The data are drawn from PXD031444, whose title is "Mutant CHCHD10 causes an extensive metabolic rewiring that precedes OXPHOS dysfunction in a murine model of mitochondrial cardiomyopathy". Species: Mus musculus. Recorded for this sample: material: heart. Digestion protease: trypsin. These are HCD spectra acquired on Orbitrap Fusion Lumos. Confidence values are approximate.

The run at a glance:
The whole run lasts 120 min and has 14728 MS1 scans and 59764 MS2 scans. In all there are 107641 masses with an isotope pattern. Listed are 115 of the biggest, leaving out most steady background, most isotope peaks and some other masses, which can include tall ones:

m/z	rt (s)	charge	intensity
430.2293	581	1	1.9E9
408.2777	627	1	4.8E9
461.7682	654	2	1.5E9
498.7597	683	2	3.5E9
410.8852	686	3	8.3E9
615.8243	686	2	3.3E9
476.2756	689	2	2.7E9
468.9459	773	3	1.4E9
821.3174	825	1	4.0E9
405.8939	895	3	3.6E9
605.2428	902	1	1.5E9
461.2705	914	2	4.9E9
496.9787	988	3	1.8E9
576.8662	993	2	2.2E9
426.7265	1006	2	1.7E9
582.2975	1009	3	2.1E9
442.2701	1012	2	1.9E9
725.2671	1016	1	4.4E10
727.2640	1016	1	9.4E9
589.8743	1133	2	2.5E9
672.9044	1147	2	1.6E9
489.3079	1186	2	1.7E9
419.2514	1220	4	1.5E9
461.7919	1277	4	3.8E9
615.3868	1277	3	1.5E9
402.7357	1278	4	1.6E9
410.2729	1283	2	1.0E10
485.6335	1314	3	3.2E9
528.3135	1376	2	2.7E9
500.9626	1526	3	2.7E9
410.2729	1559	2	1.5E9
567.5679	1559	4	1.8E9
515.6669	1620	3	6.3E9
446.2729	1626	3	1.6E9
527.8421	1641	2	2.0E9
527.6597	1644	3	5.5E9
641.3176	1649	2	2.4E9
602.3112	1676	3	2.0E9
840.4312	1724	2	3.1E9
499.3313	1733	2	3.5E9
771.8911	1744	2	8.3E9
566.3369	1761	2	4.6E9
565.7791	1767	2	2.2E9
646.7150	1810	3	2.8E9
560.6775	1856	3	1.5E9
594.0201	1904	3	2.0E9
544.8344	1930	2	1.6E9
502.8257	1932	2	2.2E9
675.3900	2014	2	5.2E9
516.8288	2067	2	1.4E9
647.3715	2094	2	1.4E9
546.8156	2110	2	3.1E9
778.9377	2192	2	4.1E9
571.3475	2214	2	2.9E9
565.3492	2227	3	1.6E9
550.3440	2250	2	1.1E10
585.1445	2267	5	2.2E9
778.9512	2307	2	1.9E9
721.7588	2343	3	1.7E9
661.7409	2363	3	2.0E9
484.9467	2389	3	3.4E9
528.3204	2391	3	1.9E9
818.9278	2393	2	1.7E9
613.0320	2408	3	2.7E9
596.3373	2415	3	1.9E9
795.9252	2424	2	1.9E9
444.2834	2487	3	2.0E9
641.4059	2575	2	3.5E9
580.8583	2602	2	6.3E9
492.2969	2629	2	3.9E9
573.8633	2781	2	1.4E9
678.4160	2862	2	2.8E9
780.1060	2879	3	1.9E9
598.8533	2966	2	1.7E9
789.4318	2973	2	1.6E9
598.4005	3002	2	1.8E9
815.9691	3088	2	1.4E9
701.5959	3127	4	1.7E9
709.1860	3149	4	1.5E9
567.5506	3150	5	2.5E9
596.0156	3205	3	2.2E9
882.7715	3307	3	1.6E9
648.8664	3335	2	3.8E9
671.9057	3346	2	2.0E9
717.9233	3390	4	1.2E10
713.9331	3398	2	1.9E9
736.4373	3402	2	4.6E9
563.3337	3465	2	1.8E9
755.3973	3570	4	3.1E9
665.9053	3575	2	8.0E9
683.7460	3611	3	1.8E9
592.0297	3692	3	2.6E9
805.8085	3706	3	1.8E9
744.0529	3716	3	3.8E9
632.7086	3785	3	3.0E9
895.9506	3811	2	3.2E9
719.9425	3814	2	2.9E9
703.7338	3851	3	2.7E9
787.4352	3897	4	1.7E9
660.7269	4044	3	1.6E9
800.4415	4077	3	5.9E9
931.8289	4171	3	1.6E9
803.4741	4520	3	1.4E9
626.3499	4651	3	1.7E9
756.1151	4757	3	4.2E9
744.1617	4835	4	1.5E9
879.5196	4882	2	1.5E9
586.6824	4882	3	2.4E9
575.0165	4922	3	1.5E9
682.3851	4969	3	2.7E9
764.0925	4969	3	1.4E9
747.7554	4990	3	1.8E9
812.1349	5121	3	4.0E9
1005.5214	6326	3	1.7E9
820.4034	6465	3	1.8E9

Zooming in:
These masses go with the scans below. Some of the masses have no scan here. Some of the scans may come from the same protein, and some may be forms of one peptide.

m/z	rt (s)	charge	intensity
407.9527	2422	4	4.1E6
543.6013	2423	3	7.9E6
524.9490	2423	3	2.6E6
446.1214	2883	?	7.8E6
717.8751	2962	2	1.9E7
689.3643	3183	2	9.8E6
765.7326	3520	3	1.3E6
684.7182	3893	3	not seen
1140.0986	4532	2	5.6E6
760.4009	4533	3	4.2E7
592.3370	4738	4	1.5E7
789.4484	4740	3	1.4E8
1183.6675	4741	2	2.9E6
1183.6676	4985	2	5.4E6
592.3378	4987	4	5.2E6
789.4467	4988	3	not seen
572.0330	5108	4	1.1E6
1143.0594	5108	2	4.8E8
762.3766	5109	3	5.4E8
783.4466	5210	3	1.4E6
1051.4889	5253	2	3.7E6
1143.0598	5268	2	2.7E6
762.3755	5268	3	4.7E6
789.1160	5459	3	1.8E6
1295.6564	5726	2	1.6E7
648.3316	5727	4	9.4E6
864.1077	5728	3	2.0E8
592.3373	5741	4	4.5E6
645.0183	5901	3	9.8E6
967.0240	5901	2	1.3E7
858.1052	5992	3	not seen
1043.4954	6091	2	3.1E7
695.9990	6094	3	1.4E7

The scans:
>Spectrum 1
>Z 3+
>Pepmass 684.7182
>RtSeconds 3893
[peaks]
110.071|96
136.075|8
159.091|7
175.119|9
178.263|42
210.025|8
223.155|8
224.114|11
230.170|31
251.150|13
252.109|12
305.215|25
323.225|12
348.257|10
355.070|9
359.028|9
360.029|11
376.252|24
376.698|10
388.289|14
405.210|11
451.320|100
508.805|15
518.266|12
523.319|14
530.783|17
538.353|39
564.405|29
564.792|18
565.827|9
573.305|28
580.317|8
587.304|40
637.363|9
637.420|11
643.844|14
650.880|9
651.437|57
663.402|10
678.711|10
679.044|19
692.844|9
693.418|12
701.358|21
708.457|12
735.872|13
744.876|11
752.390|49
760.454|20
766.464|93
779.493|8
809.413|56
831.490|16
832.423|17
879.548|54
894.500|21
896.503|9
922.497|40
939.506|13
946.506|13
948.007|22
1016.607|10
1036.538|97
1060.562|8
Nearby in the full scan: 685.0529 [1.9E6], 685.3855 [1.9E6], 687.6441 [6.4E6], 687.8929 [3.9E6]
Peptide call: [TMTpro]-AFNDGLNHLDSLK[TMTpro] (prob. 99%)
Assigned peaks: {"451.320": "y1 +K[TMTpro]", "564.405": "y2 +L", "651.437": "y3 +S", "766.464": "y4 +D", "879.548": "y5 +L", "1016.607": "y6 +H", "508.805": "y6++", "565.827": "y7++ +N", "650.880": "y9++ +GL", "376.252": "b1 +[TMTpro]-A", "523.319": "b2 +F", "637.363": "b3 +N", "752.390": "b4 +D", "809.413": "b5 +G", "922.497": "b6 +L", "1036.538": "b7 +N", "587.304": "b8++ +H", "643.844": "b9++ +L", "701.358": "b10++ +D", "744.876": "b11++ +S", "692.844": "b10-NH3++", "735.872": "b11-H2O++", "348.257": "a1", "894.500": "a6", "678.711": "precursor-H2O+++", "679.044": "precursor-NH3+++", "223.155": "internal-HL-CO", "224.114": "internal-NH-CO", "251.150": "internal-HL", "252.109": "internal-NH", "110.071": "imm H", "305.215": "cleaved tag"}

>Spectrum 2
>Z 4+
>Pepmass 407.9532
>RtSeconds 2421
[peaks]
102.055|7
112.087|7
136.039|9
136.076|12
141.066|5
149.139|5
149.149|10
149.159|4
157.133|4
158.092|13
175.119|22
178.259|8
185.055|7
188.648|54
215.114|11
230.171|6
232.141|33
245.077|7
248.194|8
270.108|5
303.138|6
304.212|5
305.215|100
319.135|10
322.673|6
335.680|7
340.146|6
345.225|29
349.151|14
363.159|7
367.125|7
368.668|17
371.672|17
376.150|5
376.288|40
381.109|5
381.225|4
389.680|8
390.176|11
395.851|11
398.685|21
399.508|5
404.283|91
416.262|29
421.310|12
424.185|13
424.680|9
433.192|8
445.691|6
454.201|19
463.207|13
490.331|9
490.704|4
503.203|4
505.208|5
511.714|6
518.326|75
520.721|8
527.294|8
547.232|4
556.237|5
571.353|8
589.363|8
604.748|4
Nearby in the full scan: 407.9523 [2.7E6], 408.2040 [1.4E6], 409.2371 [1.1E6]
Peptide call: [TMTpro]-VNADEVGGEALGR with a calcium ion in place of two protons (+37.947 Da) (unlocalised) (prob. 90%)
Assigned peaks: {"175.119": "y1 +R", "232.141": "y2 +G", "345.225": "y3 +L", "416.262": "y4 +A", "349.151": "y7++ +GGE[Cation:Ca]", "398.685": "y8++ +V", "463.207": "y9++ +E", "520.721": "y10++ +D", "556.237": "y11++ +A", "404.283": "b1 +[TMTpro]-V", "518.326": "b2 +N", "589.363": "b3 +A", "158.092": "y1-NH3", "215.114": "y2-NH3", "340.146": "y7-H2O++", "389.680": "y8-H2O++", "390.176": "y8-NH3++", "454.201": "y9-H2O++", "511.714": "y10-H2O++", "547.232": "y11-H2O++", "604.748": "y12-NH3++", "571.353": "b3-H2O", "376.288": "a1", "490.331": "a2", "245.077": "internal-DE", "381.109": "internal-VGGE[Cation:Ca]", "102.055": "imm E", "112.087": "imm R-NH3", "305.215": "cleaved tag"}

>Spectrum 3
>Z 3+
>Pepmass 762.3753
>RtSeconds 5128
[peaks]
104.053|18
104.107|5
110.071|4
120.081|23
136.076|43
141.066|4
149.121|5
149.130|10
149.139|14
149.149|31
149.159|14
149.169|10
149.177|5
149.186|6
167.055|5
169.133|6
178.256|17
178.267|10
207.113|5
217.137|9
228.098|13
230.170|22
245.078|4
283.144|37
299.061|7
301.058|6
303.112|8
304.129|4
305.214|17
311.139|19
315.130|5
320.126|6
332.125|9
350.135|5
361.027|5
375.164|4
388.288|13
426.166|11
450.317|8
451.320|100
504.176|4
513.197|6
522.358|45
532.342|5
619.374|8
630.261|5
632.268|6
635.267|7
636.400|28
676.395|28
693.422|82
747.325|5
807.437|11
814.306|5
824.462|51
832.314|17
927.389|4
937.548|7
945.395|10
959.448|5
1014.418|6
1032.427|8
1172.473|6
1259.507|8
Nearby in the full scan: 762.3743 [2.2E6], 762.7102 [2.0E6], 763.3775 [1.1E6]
Peptide call: YFDSFGDLSSASAIMGNAK[TMTpro] (prob. 99%)
Assigned peaks: {"451.320": "y1 +K[TMTpro]", "522.358": "y2 +A", "636.400": "y3 +N", "693.422": "y4 +G", "824.462": "y5 +M", "937.548": "y6 +I", "311.139": "b2 +YF", "426.166": "b3 +D", "513.197": "b4 +S", "832.314": "b7 +FGD", "945.395": "b8 +L", "1032.427": "b9 +S", "619.374": "y3-NH3", "676.395": "y4-NH3", "807.437": "y5-NH3", "814.306": "b7-H2O", "927.389": "b8-H2O", "1014.418": "b9-H2O", "283.144": "a2", "303.112": "internal-MGN", "320.126": "internal-FGD", "332.125": "internal-FDS-H2O", "350.135": "internal-FDS", "104.053": "imm M", "120.081": "imm F", "136.076": "imm Y", "305.214": "cleaved tag"}

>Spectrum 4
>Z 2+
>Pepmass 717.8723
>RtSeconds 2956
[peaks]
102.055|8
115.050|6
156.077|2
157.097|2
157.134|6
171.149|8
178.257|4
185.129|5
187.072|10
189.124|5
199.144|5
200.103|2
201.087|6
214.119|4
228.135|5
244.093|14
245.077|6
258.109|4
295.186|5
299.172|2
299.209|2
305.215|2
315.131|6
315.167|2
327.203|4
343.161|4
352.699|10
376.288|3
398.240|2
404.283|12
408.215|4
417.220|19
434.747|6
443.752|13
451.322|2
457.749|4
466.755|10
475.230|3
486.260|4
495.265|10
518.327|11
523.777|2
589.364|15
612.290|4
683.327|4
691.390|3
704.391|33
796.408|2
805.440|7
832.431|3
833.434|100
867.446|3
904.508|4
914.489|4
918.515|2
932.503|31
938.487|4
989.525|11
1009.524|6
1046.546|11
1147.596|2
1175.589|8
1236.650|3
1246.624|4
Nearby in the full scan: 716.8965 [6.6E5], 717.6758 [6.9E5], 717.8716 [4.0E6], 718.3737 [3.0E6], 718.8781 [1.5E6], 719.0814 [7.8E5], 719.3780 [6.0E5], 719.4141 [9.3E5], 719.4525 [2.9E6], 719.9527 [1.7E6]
Compared with scan 2, the neutral mass is about 194.05 Da lighter. Shared peaks include scan 2's b1, b2 and b3.
Peptide call: [TMTpro]-VNADEVGGEALG (prob. 99%)
Assigned peaks: {"189.124": "y2 +LG", "404.283": "b1 +[TMTpro]-V", "518.327": "b2 +N", "589.364": "b3 +A", "704.391": "b4 +D", "833.434": "b5 +E", "932.503": "b6 +V", "989.525": "b7 +G", "1046.546": "b8 +G", "1175.589": "b9 +E", "1246.624": "b10 +A", "914.489": "b6-H2O", "376.288": "a1", "805.440": "a5", "904.508": "a6", "1147.596": "a9", "115.050": "internal-GG", "157.097": "internal-VG", "157.134": "internal-AL-CO", "185.129": "internal-AL", "187.072": "internal-AD", "201.087": "internal-EA", "214.119": "internal-VGG", "244.093": "internal-GGE", "245.077": "internal-DE", "258.109": "internal-GEA", "315.131": "internal-GGEA", "343.161": "internal-EVGG", "102.055": "imm E", "305.215": "cleaved tag"}

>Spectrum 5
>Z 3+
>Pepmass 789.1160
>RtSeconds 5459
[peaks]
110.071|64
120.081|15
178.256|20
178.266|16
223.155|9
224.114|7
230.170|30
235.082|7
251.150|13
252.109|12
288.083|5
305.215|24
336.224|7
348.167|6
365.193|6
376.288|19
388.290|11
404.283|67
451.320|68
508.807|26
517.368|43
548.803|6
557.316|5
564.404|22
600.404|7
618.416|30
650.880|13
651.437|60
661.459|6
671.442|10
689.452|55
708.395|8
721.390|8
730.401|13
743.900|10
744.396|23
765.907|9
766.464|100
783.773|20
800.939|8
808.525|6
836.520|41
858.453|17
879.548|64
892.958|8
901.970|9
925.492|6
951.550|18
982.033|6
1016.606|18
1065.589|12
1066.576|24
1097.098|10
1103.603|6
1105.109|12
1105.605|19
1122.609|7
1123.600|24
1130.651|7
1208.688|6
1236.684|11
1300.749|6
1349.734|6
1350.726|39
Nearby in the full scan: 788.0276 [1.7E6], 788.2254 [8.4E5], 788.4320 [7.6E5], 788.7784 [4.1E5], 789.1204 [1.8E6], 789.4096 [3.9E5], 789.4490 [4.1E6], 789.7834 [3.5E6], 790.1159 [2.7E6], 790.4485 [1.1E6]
Against scan 1, this peptide measures about 313.19 Da heavier. Recurring here: scan 1's y1, y2, y3, y4, y5, y6, y6++ and y9++. Moved by the same mass: scan 1's b1 to 689.452 (b4 here), b2 to 836.520 (b5 here), b4 to 1065.589 (b7 here), b5 to 1122.609 (b8 here), b7 to 1349.734 (b10 here).
Peptide call: [TMTpro]-VITAFNDGLNHLDSLK[TMTpro] (prob. 99%)
Assigned peaks: {"451.320": "y1 +K[TMTpro]", "564.404": "y2 +L", "651.437": "y3 +S", "766.464": "y4 +D", "879.548": "y5 +L", "1016.606": "y6 +H", "508.807": "y6++", "1130.651": "y7 +N", "1300.749": "y9 +GL", "650.880": "y9++", "708.395": "y10++ +D", "404.283": "b1 +[TMTpro]-V", "517.368": "b2 +I", "618.416": "b3 +T", "689.452": "b4 +A", "836.520": "b5 +F", "1065.589": "b7 +ND", "1122.609": "b8 +G", "1349.734": "b10 +LN", "743.900": "b11++ +H", "557.316": "y7-NH3++", "600.404": "b3-H2O", "671.442": "b4-H2O", "892.958": "b14-NH3++", "376.288": "a1", "661.459": "a4", "808.525": "a5", "223.155": "internal-HL-CO", "224.114": "internal-NH-CO", "251.150": "internal-HL", "252.109": "internal-NH", "365.193": "internal-LNH", "110.071": "imm H", "120.081": "imm F", "305.215": "cleaved tag"}

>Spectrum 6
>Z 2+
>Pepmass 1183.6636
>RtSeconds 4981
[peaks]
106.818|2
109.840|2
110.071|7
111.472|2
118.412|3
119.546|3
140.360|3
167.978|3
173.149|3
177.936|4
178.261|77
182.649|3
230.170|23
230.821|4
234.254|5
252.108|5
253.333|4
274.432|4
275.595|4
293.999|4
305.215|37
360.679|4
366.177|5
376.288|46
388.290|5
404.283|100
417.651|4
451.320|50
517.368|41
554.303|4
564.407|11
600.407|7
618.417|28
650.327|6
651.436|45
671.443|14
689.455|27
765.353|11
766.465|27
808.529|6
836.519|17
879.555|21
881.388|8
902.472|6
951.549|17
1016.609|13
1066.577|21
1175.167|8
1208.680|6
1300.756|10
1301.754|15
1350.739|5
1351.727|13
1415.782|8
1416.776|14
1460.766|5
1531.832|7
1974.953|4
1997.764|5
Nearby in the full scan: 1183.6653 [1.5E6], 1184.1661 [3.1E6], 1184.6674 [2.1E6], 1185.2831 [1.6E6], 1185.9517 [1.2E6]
Against scan 5, the neutral mass is about 0.99 Da heavier. The peaks in common include that scan's b5, y1, y2, y3, y4, y5, y6 and y9. Shifted by that mass: scan 5's b7 to 1066.577, b10 to 1350.739.
Peptide call: [TMTpro]-VITAFN[Deamidated]DGLNHLDSLK[TMTpro] (prob. 99%)
Assigned peaks: {"451.320": "y1 +K[TMTpro]", "564.407": "y2 +L", "651.436": "y3 +S", "766.465": "y4 +D", "879.555": "y5 +L", "1016.609": "y6 +H", "1300.756": "y9 +GLN", "1415.782": "y10 +D", "404.283": "b1 +[TMTpro]-V", "517.368": "b2 +I", "618.417": "b3 +T", "689.455": "b4 +A", "836.519": "b5 +F", "951.549": "b6 +N[Deamidated]", "1066.577": "b7 +D", "1350.739": "b10 +GLN", "600.407": "b3-H2O", "671.443": "b4-H2O", "376.288": "a1", "808.529": "a5", "1175.167": "precursor-NH3++", "252.108": "internal-NH", "366.177": "internal-HLD", "110.071": "imm H", "305.215": "cleaved tag", "1301.754": "y9 isotope"}

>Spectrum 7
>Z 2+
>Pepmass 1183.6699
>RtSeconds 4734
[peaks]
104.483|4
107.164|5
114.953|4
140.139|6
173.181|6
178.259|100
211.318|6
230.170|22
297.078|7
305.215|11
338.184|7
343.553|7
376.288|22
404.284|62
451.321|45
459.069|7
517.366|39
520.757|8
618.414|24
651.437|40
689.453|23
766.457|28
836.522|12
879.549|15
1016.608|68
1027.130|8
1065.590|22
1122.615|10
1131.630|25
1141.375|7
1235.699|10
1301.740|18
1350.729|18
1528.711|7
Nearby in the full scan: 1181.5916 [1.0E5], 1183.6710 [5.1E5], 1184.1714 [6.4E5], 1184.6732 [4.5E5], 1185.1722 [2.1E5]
The same precursor as scan 6, but 4 min earlier. A modification may sit on another residue here, which would move the fragments between the two sites. Recurring here: scan 6's b4, b5, b10, y1, y3, y4, y5 and y6.
Peptide call: [TMTpro]-VITAFNDGLN[Deamidated]HLDSLK[TMTpro] (prob. 99%)
Assigned peaks: {"451.321": "y1 +K[TMTpro]", "651.437": "y3 +SL", "766.457": "y4 +D", "879.549": "y5 +L", "1016.608": "y6 +H", "1131.630": "y7 +N[Deamidated]", "1301.740": "y9 +GL", "404.284": "b1 +[TMTpro]-V", "517.366": "b2 +I", "618.414": "b3 +T", "689.453": "b4 +A", "836.522": "b5 +F", "1065.590": "b7 +ND", "1122.615": "b8 +G", "1235.699": "b9 +L", "1350.729": "b10 +N[Deamidated]", "376.288": "a1", "305.215": "cleaved tag"}

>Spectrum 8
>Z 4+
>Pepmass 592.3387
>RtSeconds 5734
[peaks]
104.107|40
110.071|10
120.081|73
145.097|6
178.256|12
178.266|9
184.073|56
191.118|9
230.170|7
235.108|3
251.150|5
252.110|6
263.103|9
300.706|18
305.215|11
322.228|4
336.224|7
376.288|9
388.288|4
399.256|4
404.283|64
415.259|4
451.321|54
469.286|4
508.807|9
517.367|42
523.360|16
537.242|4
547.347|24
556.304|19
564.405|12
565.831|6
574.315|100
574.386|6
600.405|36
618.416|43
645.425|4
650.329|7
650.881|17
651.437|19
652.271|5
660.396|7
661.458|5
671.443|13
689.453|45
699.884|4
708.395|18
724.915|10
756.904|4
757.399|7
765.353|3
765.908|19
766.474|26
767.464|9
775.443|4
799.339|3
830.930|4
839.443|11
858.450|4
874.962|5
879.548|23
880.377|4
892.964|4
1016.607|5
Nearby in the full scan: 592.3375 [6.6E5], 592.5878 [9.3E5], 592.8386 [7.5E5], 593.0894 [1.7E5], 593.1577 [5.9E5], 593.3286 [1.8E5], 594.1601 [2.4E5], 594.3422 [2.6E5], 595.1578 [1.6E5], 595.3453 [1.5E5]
Same neutral mass as scan 7, at another charge, but 17 min later. A modification may sit on another residue here, which would move the fragments between the two sites. The peaks in common include scan 7's b1, b2, b3, b4, y1, y3, y5 and y6.
Peptide call: [TMTpro]-VITAFN[Deamidated]DGLNHLDSLK[TMTpro] (prob. 98%)
Assigned peaks: {"451.321": "y1 +K[TMTpro]", "564.405": "y2 +L", "651.437": "y3 +S", "879.548": "y5 +LD", "1016.607": "y6 +H", "508.807": "y6++", "565.831": "y7++ +N", "650.881": "y9++ +GL", "708.395": "y10++ +D", "765.908": "y11++ +N[Deamidated]", "839.443": "y12++ +F", "874.962": "y13++ +A", "404.283": "b1 +[TMTpro]-V", "517.367": "b2 +I", "618.416": "b3 +T", "689.453": "b4 +A", "858.450": "b13++", "699.884": "y10-NH3++", "756.904": "y11-H2O++", "757.399": "y11-NH3++", "830.930": "y12-NH3++", "600.405": "b3-H2O", "671.443": "b4-H2O", "892.964": "b14-H2O++", "376.288": "a1", "661.458": "a4", "235.108": "internal-FN[Deamidated]-CO", "251.150": "internal-HL", "252.110": "internal-NH", "263.103": "internal-FN[Deamidated]", "110.071": "imm H", "120.081": "imm F", "305.215": "cleaved tag"}

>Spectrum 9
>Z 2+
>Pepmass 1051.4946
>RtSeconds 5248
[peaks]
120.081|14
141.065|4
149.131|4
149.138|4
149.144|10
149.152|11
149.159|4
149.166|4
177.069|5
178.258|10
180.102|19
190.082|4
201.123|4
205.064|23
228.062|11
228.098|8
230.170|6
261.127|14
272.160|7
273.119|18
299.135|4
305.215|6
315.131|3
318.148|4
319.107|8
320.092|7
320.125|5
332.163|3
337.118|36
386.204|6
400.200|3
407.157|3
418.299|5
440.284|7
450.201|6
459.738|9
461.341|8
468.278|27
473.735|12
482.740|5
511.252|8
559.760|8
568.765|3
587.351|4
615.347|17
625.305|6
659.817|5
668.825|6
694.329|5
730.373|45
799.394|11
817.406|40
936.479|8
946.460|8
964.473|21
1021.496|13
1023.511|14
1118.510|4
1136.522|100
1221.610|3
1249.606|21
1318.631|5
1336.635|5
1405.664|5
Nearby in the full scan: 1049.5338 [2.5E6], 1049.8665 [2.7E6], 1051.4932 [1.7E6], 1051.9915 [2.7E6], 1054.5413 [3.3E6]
Peptide call: [TMTpro]-YFDSFGDLSSASAIM[Oxidation]GN (prob. 99%)
Assigned peaks: {"190.082": "y2 +GN", "337.118": "y3 +M[Oxidation]", "450.201": "y4 +I", "468.278": "b1 +[TMTpro]-Y", "615.347": "b2 +F", "730.373": "b3 +D", "817.406": "b4 +S", "964.473": "b5 +F", "1021.496": "b6 +G", "1136.522": "b7 +D", "1249.606": "b8 +L", "1336.635": "b9 +S", "273.119": "y3-CH4SO", "319.107": "y3-H2O", "320.092": "y3-NH3", "386.204": "y4-CH4SO", "799.394": "b4-H2O", "946.460": "b5-H2O", "1118.510": "b7-H2O", "1318.631": "b9-H2O", "1405.664": "b10-H2O", "440.284": "a1", "587.351": "a2", "936.479": "a5", "1221.610": "a8", "177.069": "internal-M[Oxidation]G-CO", "201.123": "internal-LS", "205.064": "internal-M[Oxidation]G", "261.127": "internal-IM[Oxidation]", "272.160": "internal-SAI", "318.148": "internal-IM[Oxidation]G", "320.125": "internal-FGD", "332.163": "internal-AIM[Oxidation]", "407.157": "internal-DSFG", "120.081": "imm F", "305.215": "cleaved tag"}

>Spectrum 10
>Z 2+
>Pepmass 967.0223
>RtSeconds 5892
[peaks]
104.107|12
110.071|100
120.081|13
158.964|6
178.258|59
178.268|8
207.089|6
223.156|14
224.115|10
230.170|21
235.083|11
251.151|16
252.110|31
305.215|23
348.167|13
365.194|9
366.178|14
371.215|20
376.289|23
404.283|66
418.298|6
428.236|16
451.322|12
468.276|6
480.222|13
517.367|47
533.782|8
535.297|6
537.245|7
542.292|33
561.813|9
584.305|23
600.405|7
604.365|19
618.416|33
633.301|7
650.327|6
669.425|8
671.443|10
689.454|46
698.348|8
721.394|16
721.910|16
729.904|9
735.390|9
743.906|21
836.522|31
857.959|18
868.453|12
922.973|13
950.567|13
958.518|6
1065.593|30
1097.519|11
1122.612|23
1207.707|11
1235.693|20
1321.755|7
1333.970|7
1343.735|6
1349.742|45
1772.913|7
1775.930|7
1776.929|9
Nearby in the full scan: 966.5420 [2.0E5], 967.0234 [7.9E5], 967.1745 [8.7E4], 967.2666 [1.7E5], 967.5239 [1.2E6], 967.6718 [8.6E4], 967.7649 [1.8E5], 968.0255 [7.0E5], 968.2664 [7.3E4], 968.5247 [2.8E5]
Relative to scan 5, this peptide measures about 432.30 Da lighter. Recurring here: scan 5's b2, b3, b4, b5, b7, b8, b10 and b11++. Shifted by that mass: scan 5's y6 to 584.305 (y5 here), y7 to 698.348 (y6 here), y9 to 868.453 (y8 here).
Peptide call: [TMTpro]-VITAFNDGLNHLDSL (prob. 99%)
Assigned peaks: {"584.305": "y5", "698.348": "y6 +N", "868.453": "y8 +GL", "1097.519": "y10 +ND", "404.283": "b1 +[TMTpro]-V", "517.367": "b2 +I", "618.416": "b3 +T", "689.454": "b4 +A", "836.522": "b5 +F", "950.567": "b6 +N", "1065.593": "b7 +D", "1122.612": "b8 +G", "1235.693": "b9 +L", "1349.742": "b10 +N", "743.906": "b11++ +H", "857.959": "b13++ +LD", "600.405": "b3-H2O", "671.443": "b4-H2O", "735.390": "b11-NH3++", "376.289": "a1", "1207.707": "a9", "1321.755": "a10", "958.518": "precursor-NH3++", "223.156": "internal-HL-CO", "224.115": "internal-NH-CO", "251.151": "internal-HL", "252.110": "internal-NH", "365.194": "internal-LNH", "366.178": "internal-HLD", "480.222": "internal-NHLD", "110.071": "imm H", "120.081": "imm F", "305.215": "cleaved tag"}

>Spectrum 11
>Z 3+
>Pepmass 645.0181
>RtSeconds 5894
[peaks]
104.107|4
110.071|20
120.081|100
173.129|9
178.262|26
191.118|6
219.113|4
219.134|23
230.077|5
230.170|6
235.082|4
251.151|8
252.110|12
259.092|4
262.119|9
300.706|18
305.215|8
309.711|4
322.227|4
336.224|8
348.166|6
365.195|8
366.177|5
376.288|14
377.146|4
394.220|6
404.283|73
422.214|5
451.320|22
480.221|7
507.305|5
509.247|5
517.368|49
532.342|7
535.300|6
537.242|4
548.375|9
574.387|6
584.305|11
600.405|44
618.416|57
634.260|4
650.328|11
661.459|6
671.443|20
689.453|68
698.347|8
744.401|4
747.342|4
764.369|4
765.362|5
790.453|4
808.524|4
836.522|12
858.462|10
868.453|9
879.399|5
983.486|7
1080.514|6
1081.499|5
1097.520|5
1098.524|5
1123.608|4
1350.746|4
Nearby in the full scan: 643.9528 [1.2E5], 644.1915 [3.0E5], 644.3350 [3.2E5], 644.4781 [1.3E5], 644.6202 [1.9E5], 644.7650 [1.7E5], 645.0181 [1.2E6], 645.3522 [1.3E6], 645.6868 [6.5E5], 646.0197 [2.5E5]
The same neutral mass as scan 10, at another charge and at about the same time. The peaks in common include scan 10's b2, b3, b4, b5, y5, y6, y8 and y10.
Peptide call: [TMTpro]-VITAFNDGLNHLDSL (prob. 99%)
Assigned peaks: {"219.134": "y2 +SL", "584.305": "y5 +HLD", "698.347": "y6 +N", "868.453": "y8 +GL", "983.486": "y9 +D", "1097.520": "y10 +N", "404.283": "b1 +[TMTpro]-V", "517.368": "b2 +I", "618.416": "b3 +T", "689.453": "b4 +A", "836.522": "b5 +F", "600.405": "b3-H2O", "671.443": "b4-H2O", "376.288": "a1", "661.459": "a4", "808.524": "a5", "191.118": "internal-AF-CO", "219.113": "internal-AF", "230.077": "internal-ND", "251.151": "internal-HL", "252.110": "internal-NH", "262.119": "internal-FN", "365.195": "internal-LNH", "366.177": "internal-HLD", "377.146": "internal-FND", "422.214": "internal-GLNH", "480.221": "internal-NHLD", "110.071": "imm H", "120.081": "imm F", "305.215": "cleaved tag", "1098.524": "y10 isotope"}

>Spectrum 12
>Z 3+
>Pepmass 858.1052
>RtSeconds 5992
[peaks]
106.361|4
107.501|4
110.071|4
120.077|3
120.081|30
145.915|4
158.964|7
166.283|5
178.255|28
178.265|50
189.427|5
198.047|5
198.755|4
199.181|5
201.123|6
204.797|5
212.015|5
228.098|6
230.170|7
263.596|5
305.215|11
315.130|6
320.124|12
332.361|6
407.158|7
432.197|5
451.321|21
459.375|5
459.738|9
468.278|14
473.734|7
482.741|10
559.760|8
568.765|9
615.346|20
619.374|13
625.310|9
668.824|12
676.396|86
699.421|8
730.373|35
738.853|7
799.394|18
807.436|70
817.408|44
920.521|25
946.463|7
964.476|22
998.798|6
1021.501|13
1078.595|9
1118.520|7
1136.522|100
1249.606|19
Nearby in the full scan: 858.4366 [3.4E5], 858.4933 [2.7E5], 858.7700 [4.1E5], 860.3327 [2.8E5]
Relative to scan 9, the neutral mass is about 470.32 Da heavier. Shared peaks include that scan's b1, b2, b3, b4, b5, b6, b7 and b8. Shifted by that mass: scan 9's y3 to 807.436 (y5 here), y4 to 920.521 (y6 here).
Peptide call: [TMTpro]-YFDSFGDLSSASAIMGN[Ammonia-loss]AK[TMTpro] (prob. 75%)
Assigned peaks: {"451.321": "y1 +K[TMTpro]", "619.374": "y3 +N[Ammonia-loss]A", "676.396": "y4 +G", "807.436": "y5 +M", "920.521": "y6 +I", "1078.595": "y8 +SA", "468.278": "b1 +[TMTpro]-Y", "615.346": "b2 +F", "730.373": "b3 +D", "817.408": "b4 +S", "964.476": "b5 +F", "1021.501": "b6 +G", "1136.522": "b7 +D", "1249.606": "b8 +L", "799.394": "b4-H2O", "946.463": "b5-H2O", "1118.520": "b7-H2O", "201.123": "internal-LS", "320.124": "internal-FGD", "407.158": "internal-DSFG", "120.081": "imm F", "305.215": "cleaved tag"}

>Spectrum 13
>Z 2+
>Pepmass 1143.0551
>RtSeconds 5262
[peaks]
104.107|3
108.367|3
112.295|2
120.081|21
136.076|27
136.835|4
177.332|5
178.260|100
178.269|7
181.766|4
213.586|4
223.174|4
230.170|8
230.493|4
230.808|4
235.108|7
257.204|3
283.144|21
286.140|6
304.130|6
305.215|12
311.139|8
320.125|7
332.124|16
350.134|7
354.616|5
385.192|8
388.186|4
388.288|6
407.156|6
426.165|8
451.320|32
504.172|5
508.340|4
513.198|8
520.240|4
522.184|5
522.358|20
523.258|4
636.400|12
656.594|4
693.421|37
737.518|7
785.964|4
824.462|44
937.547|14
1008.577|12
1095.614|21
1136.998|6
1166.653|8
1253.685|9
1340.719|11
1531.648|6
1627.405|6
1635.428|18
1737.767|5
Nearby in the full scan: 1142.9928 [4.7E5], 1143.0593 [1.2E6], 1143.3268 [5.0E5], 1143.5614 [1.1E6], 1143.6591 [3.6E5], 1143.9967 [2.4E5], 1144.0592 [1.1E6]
Same neutral mass as scan 3, in a different charge state, but 2 min later. The peaks in common include that scan's b3, b4, y1, y2, y3, y4, y5 and y6.
Peptide call: YFDSFGDLSSASAIMGNAK[TMTpro] (prob. 99%)
Assigned peaks: {"451.320": "y1 +K[TMTpro]", "522.358": "y2 +A", "636.400": "y3 +N", "693.421": "y4 +G", "824.462": "y5 +M", "937.547": "y6 +I", "1008.577": "y7 +A", "1095.614": "y8 +S", "1166.653": "y9 +A", "1253.685": "y10 +S", "1340.719": "y11 +S", "311.139": "b2 +YF", "426.165": "b3 +D", "513.198": "b4 +S", "283.144": "a2", "235.108": "internal-SF", "286.140": "internal-GDL", "320.125": "internal-FGD", "332.124": "internal-FDS-H2O", "350.134": "internal-FDS", "407.156": "internal-DSFG", "120.081": "imm F", "136.076": "imm Y", "305.215": "cleaved tag"}

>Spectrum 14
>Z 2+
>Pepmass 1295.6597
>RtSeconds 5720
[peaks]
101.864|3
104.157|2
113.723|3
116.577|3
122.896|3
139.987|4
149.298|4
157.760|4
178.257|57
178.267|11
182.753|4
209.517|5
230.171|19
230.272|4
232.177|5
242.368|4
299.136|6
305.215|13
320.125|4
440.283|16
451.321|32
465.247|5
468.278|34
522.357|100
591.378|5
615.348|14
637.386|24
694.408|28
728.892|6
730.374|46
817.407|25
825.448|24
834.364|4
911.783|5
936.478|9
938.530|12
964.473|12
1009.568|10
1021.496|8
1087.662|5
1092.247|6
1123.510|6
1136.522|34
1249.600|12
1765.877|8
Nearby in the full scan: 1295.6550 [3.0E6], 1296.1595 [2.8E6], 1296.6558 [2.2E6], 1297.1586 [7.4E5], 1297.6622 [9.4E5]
Against scan 9, this peptide measures about 488.33 Da heavier. The peaks in common include that scan's b1, b2, b3, b4, b5, b6, b7 and b8. Moved by the same mass: that scan's y3 to 825.448 (y5 here), y4 to 938.530 (y6 here).
Peptide call: [TMTpro]-YFDSFGDLSSASAIMGN[Deamidated]AK[TMTpro] (prob. 99%)
Assigned peaks: {"451.321": "y1 +K[TMTpro]", "522.357": "y2 +A", "637.386": "y3 +N[Deamidated]", "694.408": "y4 +G", "825.448": "y5 +M", "938.530": "y6 +I", "1009.568": "y7 +A", "468.278": "b1 +[TMTpro]-Y", "615.348": "b2 +F", "730.374": "b3 +D", "817.407": "b4 +S", "964.473": "b5 +F", "1021.496": "b6 +G", "1136.522": "b7 +D", "1249.600": "b8 +L", "1765.877": "b14", "440.283": "a1", "936.478": "a5", "320.125": "internal-FGD", "305.215": "cleaved tag"}

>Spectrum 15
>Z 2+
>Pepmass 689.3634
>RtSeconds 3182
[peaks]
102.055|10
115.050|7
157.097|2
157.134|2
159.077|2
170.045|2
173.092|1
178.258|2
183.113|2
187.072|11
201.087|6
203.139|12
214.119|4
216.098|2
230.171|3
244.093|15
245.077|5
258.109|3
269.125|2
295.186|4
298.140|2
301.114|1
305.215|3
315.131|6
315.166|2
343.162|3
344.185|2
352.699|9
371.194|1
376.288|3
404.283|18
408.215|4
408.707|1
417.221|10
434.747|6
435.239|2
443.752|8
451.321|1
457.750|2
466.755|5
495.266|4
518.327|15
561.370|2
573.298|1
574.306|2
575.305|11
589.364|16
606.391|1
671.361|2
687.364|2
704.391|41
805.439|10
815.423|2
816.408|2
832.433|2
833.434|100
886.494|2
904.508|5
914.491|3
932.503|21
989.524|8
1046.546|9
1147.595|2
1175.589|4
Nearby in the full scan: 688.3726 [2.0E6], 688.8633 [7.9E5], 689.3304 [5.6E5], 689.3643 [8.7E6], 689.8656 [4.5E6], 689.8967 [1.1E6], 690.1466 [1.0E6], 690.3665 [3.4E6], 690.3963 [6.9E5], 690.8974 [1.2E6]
Compared with scan 4, this peptide measures about 57.02 Da lighter. The peaks in common include scan 4's b2, b3, b4, b5, b6, b7, b8 and b9.
Peptide call: [TMTpro]-VNADEVGGEAL (prob. 99%)
Assigned peaks: {"203.139": "y2 +AL", "404.283": "b1 +[TMTpro]-V", "518.327": "b2 +N", "589.364": "b3 +A", "704.391": "b4 +D", "833.434": "b5 +E", "932.503": "b6 +V", "989.524": "b7 +G", "1046.546": "b8 +G", "1175.589": "b9 +E", "371.194": "y4-H2O", "687.364": "b4-NH3", "815.423": "b5-H2O", "816.408": "b5-NH3", "914.491": "b6-H2O", "376.288": "a1", "561.370": "a3", "805.439": "a5", "904.508": "a6", "1147.595": "a9", "115.050": "internal-GG", "157.097": "internal-VG", "159.077": "internal-AD-CO", "173.092": "internal-EA-CO", "187.072": "internal-AD", "201.087": "internal-EA", "214.119": "internal-VGG", "244.093": "internal-GGE", "245.077": "internal-DE", "258.109": "internal-GEA", "301.114": "internal-NAD", "315.131": "internal-GGEA", "343.162": "internal-EVGG", "102.055": "imm E", "305.215": "cleaved tag"}

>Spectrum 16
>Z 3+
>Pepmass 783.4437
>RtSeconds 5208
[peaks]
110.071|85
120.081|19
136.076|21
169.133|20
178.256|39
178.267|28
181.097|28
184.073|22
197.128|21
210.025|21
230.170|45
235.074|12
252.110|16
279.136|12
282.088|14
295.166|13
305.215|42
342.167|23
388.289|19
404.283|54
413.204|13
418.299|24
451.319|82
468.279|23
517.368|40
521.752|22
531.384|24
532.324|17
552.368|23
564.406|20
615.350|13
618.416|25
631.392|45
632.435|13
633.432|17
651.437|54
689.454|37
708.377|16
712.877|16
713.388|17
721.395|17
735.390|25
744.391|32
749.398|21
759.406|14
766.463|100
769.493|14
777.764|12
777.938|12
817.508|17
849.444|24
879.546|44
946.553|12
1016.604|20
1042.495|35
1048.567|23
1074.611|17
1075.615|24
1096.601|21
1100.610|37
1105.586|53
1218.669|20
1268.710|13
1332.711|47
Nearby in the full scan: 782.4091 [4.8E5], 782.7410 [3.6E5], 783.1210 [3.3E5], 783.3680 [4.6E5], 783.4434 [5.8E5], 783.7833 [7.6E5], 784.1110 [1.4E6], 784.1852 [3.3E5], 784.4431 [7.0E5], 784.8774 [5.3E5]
Relative to scan 5, the neutral mass is about 17.02 Da lighter. The peaks in common include that scan's b3, b4, y1, y2, y3, y4, y5 and y6. Shifted by that mass, divided by the ion's charge: that scan's b7 to 1048.567, b8 to 1105.586, b10 to 1332.711, b11++ to 735.390.
Peptide call: [TMTpro]-VITAFN[Ammonia-loss]DGLNHLDSLK[TMTpro] (prob. 70%)
Assigned peaks: {"451.319": "y1 +K[TMTpro]", "564.406": "y2 +L", "651.437": "y3 +S", "766.463": "y4 +D", "879.546": "y5 +L", "1016.604": "y6 +H", "404.283": "b1 +[TMTpro]-V", "517.368": "b2 +I", "618.416": "b3 +T", "689.454": "b4 +A", "1048.567": "b7 +FN[Ammonia-loss]D", "1105.586": "b8 +G", "1218.669": "b9 +L", "1332.711": "b10 +N", "735.390": "b11++ +H", "849.444": "b13++ +LD", "633.432": "y3-H2O", "777.764": "precursor-NH3+++", "252.110": "internal-NH", "110.071": "imm H", "120.081": "imm F", "305.215": "cleaved tag"}

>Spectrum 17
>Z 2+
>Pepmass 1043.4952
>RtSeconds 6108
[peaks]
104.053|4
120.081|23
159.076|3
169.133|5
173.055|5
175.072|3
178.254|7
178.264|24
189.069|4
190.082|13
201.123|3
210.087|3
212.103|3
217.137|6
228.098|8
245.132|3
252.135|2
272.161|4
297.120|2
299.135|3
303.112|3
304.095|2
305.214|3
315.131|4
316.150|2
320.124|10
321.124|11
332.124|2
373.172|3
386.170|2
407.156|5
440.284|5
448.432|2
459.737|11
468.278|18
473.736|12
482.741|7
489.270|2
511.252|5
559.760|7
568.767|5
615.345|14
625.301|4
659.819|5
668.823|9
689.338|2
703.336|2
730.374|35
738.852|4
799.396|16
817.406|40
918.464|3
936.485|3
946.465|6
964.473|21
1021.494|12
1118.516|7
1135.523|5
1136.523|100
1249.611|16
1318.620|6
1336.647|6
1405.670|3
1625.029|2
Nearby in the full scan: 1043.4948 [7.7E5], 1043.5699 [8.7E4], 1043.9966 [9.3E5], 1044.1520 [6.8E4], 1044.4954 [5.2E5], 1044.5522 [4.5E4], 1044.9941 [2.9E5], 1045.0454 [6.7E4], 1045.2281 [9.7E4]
Compared with scan 9, this peptide measures about 16.00 Da lighter. Recurring here: that scan's b3, b4, b5, b6, b7, b8, b9 and y2. Moved by the same mass: that scan's y3 to 321.124.
Peptide call: [TMTpro]-YFDSFGDLSSASAIMGN (prob. 99%)
Assigned peaks: {"190.082": "y2 +GN", "321.124": "y3 +M", "468.278": "b1 +[TMTpro]-Y", "615.345": "b2 +F", "730.374": "b3 +D", "817.406": "b4 +S", "964.473": "b5 +F", "1021.494": "b6 +G", "1136.523": "b7 +D", "1249.611": "b8 +L", "1336.647": "b9 +S", "173.055": "y2-NH3", "303.112": "y3-H2O", "304.095": "y3-NH3", "799.396": "b4-H2O", "946.465": "b5-H2O", "1118.516": "b7-H2O", "1318.620": "b9-H2O", "1405.670": "b10-H2O", "440.284": "a1", "936.485": "a5", "159.076": "internal-SA", "175.072": "internal-SS", "189.069": "internal-MG", "201.123": "internal-LS", "217.137": "internal-IM-CO", "245.132": "internal-IM", "272.161": "internal-SAI", "316.150": "internal-DLS", "320.124": "internal-FGD", "373.172": "internal-GDLS", "407.156": "internal-DSFG", "104.053": "imm M", "120.081": "imm F", "305.214": "cleaved tag"}

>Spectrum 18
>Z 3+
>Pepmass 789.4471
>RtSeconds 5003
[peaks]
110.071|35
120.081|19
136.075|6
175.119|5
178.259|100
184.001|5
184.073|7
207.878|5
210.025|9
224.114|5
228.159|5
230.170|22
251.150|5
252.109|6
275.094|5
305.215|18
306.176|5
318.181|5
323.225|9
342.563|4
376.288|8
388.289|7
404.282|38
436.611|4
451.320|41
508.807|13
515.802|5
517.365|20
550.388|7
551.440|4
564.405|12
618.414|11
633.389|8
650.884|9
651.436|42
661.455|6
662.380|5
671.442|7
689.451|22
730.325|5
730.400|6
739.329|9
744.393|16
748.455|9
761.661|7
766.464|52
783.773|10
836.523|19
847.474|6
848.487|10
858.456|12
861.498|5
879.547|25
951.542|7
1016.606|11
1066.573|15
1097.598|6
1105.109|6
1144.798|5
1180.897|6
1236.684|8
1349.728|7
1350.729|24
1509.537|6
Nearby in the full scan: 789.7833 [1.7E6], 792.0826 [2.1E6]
Same neutral mass as scan 7, at another charge, but 4 min later. A modification may sit on another residue here, which would move the fragments between the two sites. The peaks in common include scan 7's b4, b5, b10, y1, y3, y4, y5 and y6.
Peptide call: [TMTpro]-VITAFN[Deamidated]DGLNHLDSLK[TMTpro] (prob. 99%)
Assigned peaks: {"451.320": "y1 +K[TMTpro]", "564.405": "y2 +L", "651.436": "y3 +S", "766.464": "y4 +D", "879.547": "y5 +L", "1016.606": "y6 +H", "508.807": "y6++", "650.884": "y9++ +GLN", "404.282": "b1 +[TMTpro]-V", "517.365": "b2 +I", "618.414": "b3 +T", "689.451": "b4 +A", "836.523": "b5 +F", "951.542": "b6 +N[Deamidated]", "1066.573": "b7 +D", "1236.684": "b9 +GL", "1350.729": "b10 +N", "744.393": "b11++ +H", "858.456": "b13++ +LD", "748.455": "y4-H2O", "671.442": "b4-H2O", "376.288": "a1", "661.455": "a4", "783.773": "precursor-NH3+++", "224.114": "internal-NH-CO", "251.150": "internal-HL", "252.109": "internal-NH", "110.071": "imm H", "120.081": "imm F", "305.215": "cleaved tag"}

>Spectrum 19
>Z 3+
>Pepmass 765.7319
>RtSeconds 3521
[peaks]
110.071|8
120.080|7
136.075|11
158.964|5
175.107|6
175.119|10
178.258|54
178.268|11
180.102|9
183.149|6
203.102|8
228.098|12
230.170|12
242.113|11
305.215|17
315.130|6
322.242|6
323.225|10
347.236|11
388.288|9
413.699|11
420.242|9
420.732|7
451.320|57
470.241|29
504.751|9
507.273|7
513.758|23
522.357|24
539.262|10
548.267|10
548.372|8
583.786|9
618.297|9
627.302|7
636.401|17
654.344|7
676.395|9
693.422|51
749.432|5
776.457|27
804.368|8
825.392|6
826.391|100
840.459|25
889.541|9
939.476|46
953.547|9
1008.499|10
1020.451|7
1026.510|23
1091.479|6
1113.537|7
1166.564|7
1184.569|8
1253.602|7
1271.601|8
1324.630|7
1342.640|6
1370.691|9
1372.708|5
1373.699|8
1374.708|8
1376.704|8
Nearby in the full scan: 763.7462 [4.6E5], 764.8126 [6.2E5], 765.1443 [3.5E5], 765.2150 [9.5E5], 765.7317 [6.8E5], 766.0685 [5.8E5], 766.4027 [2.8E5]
Against scan 3, this peptide measures about 10.07 Da heavier. Shared peaks include scan 3's y1, y2, y3 and y4.
Peptide call: [TMTpro]-DSFGDLSSASAIM[Oxidation]GNAK[TMTpro] (prob. 99%)
Assigned peaks: {"451.320": "y1 +K[TMTpro]", "522.357": "y2 +A", "636.401": "y3 +N", "693.422": "y4 +G", "840.459": "y5 +M[Oxidation]", "420.732": "y5++", "953.547": "y6 +I", "420.242": "b1 +[TMTpro]-D", "507.273": "b2 +S", "654.344": "b3 +F", "826.391": "b5 +GD", "939.476": "b6 +L", "1026.510": "b7 +S", "1113.537": "b8 +S", "1184.569": "b9 +A", "1271.601": "b10 +S", "1342.640": "b11 +A", "676.395": "y4-NH3", "776.457": "y5-CH4SO", "889.541": "y6-CH4SO", "1008.499": "b7-H2O", "1166.564": "b9-H2O", "1253.602": "b10-H2O", "1324.630": "b11-H2O", "120.080": "imm F", "305.215": "cleaved tag"}

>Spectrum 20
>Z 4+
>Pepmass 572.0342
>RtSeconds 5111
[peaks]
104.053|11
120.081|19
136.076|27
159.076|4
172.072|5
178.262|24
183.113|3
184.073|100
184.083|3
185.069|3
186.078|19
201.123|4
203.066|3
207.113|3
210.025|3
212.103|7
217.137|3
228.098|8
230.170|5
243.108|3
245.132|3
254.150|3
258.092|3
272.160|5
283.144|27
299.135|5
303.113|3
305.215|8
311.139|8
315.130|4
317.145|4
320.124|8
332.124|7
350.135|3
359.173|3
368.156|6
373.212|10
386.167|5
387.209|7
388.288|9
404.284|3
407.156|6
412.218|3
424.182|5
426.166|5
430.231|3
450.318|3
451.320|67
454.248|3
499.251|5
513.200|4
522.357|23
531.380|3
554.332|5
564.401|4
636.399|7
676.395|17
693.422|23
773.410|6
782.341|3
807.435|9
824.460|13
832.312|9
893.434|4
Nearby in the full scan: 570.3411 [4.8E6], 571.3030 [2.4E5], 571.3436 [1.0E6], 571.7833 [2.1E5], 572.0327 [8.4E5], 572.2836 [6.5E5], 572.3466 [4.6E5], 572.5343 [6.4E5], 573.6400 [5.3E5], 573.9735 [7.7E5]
Same neutral mass as scan 3, at another charge and at about the same time. The peaks in common include scan 3's b3, b4, b7, y1, y2, y3, y4 and y5.
Peptide call: YFDSFGDLSSASAIMGNAK[TMTpro] (prob. 99%)
Assigned peaks: {"451.320": "y1 +K[TMTpro]", "522.357": "y2 +A", "636.399": "y3 +N", "693.422": "y4 +G", "824.460": "y5 +M", "311.139": "b2 +YF", "426.166": "b3 +D", "513.200": "b4 +S", "832.312": "b7 +FGD", "676.395": "y4-NH3", "807.435": "y5-NH3", "283.144": "a2", "159.076": "internal-SA", "172.072": "internal-GN", "183.113": "internal-LS-H2O", "201.123": "internal-LS", "203.066": "internal-DS", "217.137": "internal-IM-CO", "243.108": "internal-GNA", "245.132": "internal-IM", "254.150": "internal-SAI-H2O", "272.160": "internal-SAI", "303.113": "internal-MGN", "317.145": "internal-SASA", "320.124": "internal-FGD", "332.124": "internal-FDS-H2O", "350.135": "internal-FDS", "407.156": "internal-DSFG", "104.053": "imm M", "120.081": "imm F", "136.076": "imm Y", "305.215": "cleaved tag"}

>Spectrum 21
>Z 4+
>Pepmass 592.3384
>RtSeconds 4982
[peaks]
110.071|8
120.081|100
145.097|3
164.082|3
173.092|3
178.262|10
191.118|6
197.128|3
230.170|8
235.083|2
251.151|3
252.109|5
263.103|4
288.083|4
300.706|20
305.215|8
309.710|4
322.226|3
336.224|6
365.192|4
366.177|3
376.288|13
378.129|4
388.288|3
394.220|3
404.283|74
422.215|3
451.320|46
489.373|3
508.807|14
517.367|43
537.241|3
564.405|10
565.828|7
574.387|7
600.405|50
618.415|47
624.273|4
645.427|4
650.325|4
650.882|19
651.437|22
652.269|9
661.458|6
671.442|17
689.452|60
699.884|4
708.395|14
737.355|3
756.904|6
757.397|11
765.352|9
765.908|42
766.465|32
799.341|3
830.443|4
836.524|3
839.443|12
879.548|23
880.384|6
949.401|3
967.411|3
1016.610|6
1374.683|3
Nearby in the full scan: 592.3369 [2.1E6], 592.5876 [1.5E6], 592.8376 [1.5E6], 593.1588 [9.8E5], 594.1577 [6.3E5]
The same neutral mass as scan 7, in a different charge state, but 4 min later. A modification may sit on another residue here, which would move the fragments between the two sites. The peaks in common include that scan's b3, b4, b5, y1, y3, y4, y5 and y6.
Peptide call: [TMTpro]-VITAFN[Deamidated]DGLNHLDSLK[TMTpro] (prob. 98%)
Assigned peaks: {"451.320": "y1 +K[TMTpro]", "564.405": "y2 +L", "651.437": "y3 +S", "766.465": "y4 +D", "879.548": "y5 +L", "1016.610": "y6 +H", "508.807": "y6++", "565.828": "y7++ +N", "650.882": "y9++ +GL", "708.395": "y10++ +D", "765.908": "y11++ +N[Deamidated]", "839.443": "y12++ +F", "404.283": "b1 +[TMTpro]-V", "517.367": "b2 +I", "618.415": "b3 +T", "689.452": "b4 +A", "836.524": "b5 +F", "699.884": "y10-NH3++", "756.904": "y11-H2O++", "757.397": "y11-NH3++", "830.443": "y12-H2O++", "600.405": "b3-H2O", "671.442": "b4-H2O", "376.288": "a1", "489.373": "a2", "661.458": "a4", "145.097": "internal-TA-CO", "173.092": "internal-TA", "251.151": "internal-HL", "252.109": "internal-NH", "263.103": "internal-FN[Deamidated]", "288.083": "internal-N[Deamidated]DG", "365.192": "internal-LNH", "366.177": "internal-HLD", "378.129": "internal-FN[Deamidated]D", "422.215": "internal-GLNH", "110.071": "imm H", "120.081": "imm F", "305.215": "cleaved tag"}

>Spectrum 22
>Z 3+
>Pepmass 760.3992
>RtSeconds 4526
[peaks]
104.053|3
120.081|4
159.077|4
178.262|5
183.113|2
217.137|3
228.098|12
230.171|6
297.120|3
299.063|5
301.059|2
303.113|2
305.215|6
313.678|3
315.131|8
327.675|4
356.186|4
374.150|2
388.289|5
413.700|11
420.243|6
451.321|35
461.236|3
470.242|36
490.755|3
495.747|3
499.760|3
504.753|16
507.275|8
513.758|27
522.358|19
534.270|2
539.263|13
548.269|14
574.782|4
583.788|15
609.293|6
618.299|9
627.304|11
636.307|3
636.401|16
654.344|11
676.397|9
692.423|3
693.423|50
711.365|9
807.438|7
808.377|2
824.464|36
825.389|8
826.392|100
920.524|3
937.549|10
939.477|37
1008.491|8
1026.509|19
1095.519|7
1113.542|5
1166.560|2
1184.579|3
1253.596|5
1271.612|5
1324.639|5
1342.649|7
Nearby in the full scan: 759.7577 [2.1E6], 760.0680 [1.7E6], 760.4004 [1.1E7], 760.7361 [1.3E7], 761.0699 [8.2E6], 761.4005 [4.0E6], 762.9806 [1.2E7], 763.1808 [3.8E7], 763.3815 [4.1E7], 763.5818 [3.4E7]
Relative to scan 13, this peptide measures about 5.92 Da lighter. Shared peaks include scan 13's y1, y2, y3, y4, y5 and y6. Moved by the same mass: scan 13's b3 to 420.243 (b1 here), b4 to 507.275 (b2 here).
Peptide call: [TMTpro]-DSFGDLSSASAIMGNAK[TMTpro] (prob. 99%)
Assigned peaks: {"451.321": "y1 +K[TMTpro]", "522.358": "y2 +A", "636.401": "y3 +N", "693.423": "y4 +G", "824.464": "y5 +M", "937.549": "y6 +I", "420.243": "b1 +[TMTpro]-D", "507.275": "b2 +S", "654.344": "b3 +F", "711.365": "b4 +G", "826.392": "b5 +D", "939.477": "b6 +L", "1026.509": "b7 +S", "1113.542": "b8 +S", "1184.579": "b9 +A", "1271.612": "b10 +S", "1342.649": "b11 +A", "676.397": "y4-NH3", "807.438": "y5-NH3", "920.524": "y6-NH3", "808.377": "b5-H2O", "1008.491": "b7-H2O", "1166.560": "b9-H2O", "1253.596": "b10-H2O", "1324.639": "b11-H2O", "159.077": "internal-SA", "303.113": "internal-MGN", "374.150": "internal-MGNA", "104.053": "imm M", "120.081": "imm F", "305.215": "cleaved tag"}

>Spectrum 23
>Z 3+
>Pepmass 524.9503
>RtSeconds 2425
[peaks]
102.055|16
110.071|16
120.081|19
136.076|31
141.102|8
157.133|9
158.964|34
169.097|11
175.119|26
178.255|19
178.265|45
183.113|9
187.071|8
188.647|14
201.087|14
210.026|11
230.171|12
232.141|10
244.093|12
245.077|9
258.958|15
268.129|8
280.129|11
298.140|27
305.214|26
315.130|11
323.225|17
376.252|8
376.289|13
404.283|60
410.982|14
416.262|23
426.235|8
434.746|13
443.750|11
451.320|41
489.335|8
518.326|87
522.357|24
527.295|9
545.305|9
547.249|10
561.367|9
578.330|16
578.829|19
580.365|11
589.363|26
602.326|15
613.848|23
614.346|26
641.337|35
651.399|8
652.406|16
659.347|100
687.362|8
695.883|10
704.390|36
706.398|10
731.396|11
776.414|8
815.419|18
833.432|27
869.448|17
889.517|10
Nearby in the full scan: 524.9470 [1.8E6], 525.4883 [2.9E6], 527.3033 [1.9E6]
Peptide call: none found

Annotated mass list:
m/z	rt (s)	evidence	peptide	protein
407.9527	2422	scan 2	[TMTpro]-VNADEVGGEALGR, carrying a calcium ion in place of two protons (+37.947 Da) at an undetermined site	Hbb-bs
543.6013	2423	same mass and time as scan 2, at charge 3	[TMTpro]-VNADEVGGEALGR and a calcium ion in place of two protons (+37.947 Da), position not fixed by the fragments	Hbb-bs
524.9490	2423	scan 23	not assigned	-
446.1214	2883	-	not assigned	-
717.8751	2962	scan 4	[TMTpro]-VNADEVGGEALG	Hbb-bs
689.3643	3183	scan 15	[TMTpro]-VNADEVGGEAL	Hbb-bs
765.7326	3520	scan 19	[TMTpro]-DSFGDLSSASAIM[Oxidation]GNAK[TMTpro]	Hbb-bs
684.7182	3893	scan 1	[TMTpro]-AFNDGLNHLDSLK[TMTpro]	Hbb-bs
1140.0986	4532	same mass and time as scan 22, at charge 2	[TMTpro]-DSFGDLSSASAIMGNAK[TMTpro]	Hbb-bs
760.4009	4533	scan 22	[TMTpro]-DSFGDLSSASAIMGNAK[TMTpro]	Hbb-bs
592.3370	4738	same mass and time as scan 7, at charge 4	[TMTpro]-VITAFNDGLN[Deamidated]HLDSLK[TMTpro]	Hbb-bs
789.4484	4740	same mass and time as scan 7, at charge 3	[TMTpro]-VITAFNDGLN[Deamidated]HLDSLK[TMTpro]	Hbb-bs
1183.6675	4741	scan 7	[TMTpro]-VITAFNDGLN[Deamidated]HLDSLK[TMTpro]	Hbb-bs
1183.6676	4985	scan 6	[TMTpro]-VITAFN[Deamidated]DGLNHLDSLK[TMTpro]	Hbb-bs
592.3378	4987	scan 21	[TMTpro]-VITAFN[Deamidated]DGLNHLDSLK[TMTpro]	Hbb-bs
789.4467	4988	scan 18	[TMTpro]-VITAFN[Deamidated]DGLNHLDSLK[TMTpro]	Hbb-bs
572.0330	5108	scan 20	YFDSFGDLSSASAIMGNAK[TMTpro]	Hbb-bs
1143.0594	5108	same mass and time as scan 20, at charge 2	YFDSFGDLSSASAIMGNAK[TMTpro]	Hbb-bs
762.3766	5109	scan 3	YFDSFGDLSSASAIMGNAK[TMTpro]	Hbb-bs
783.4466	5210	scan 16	[TMTpro]-VITAFN[Ammonia-loss]DGLNHLDSLK[TMTpro] (uncertain)	Hbb-bs, if the peptide is right
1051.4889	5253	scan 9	[TMTpro]-YFDSFGDLSSASAIM[Oxidation]GN	Hbb-bs (or a close relative)
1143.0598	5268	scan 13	YFDSFGDLSSASAIMGNAK[TMTpro]	Hbb-bs
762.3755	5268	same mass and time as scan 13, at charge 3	YFDSFGDLSSASAIMGNAK[TMTpro]	Hbb-bs
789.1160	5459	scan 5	[TMTpro]-VITAFNDGLNHLDSLK[TMTpro]	Hbb-bs
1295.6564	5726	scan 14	[TMTpro]-YFDSFGDLSSASAIMGN[Deamidated]AK[TMTpro]	Hbb-bs
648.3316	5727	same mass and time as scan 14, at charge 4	[TMTpro]-YFDSFGDLSSASAIMGN[Deamidated]AK[TMTpro]	Hbb-bs
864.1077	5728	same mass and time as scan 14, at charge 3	[TMTpro]-YFDSFGDLSSASAIMGN[Deamidated]AK[TMTpro]	Hbb-bs
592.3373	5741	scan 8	[TMTpro]-VITAFN[Deamidated]DGLNHLDSLK[TMTpro]	Hbb-bs
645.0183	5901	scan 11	[TMTpro]-VITAFNDGLNHLDSL	Hbb-bs
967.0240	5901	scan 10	[TMTpro]-VITAFNDGLNHLDSL	Hbb-bs
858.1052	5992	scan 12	[TMTpro]-YFDSFGDLSSASAIMGN[Ammonia-loss]AK[TMTpro] (uncertain)	Hbb-bs, if the peptide is right
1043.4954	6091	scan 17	[TMTpro]-YFDSFGDLSSASAIMGN	Hbb-bs (or a close relative)
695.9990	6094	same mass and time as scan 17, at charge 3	[TMTpro]-YFDSFGDLSSASAIMGN	Hbb-bs (or a close relative)

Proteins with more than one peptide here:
- Scans 1, 2, 3, 4, 5, 6, 7, 8, 9, 10, 11, 13, 14, 15, 17, 18, 19, 20, 21 and 22: 9 peptides of Beta-globin (Hbb-bs, A8DUK4). These scans cover residues 19-31, 42-60 and 68-83 of its 147 residues. 1 of the peptides could also come from a close relative. Scans 12 and 16 may belong here too.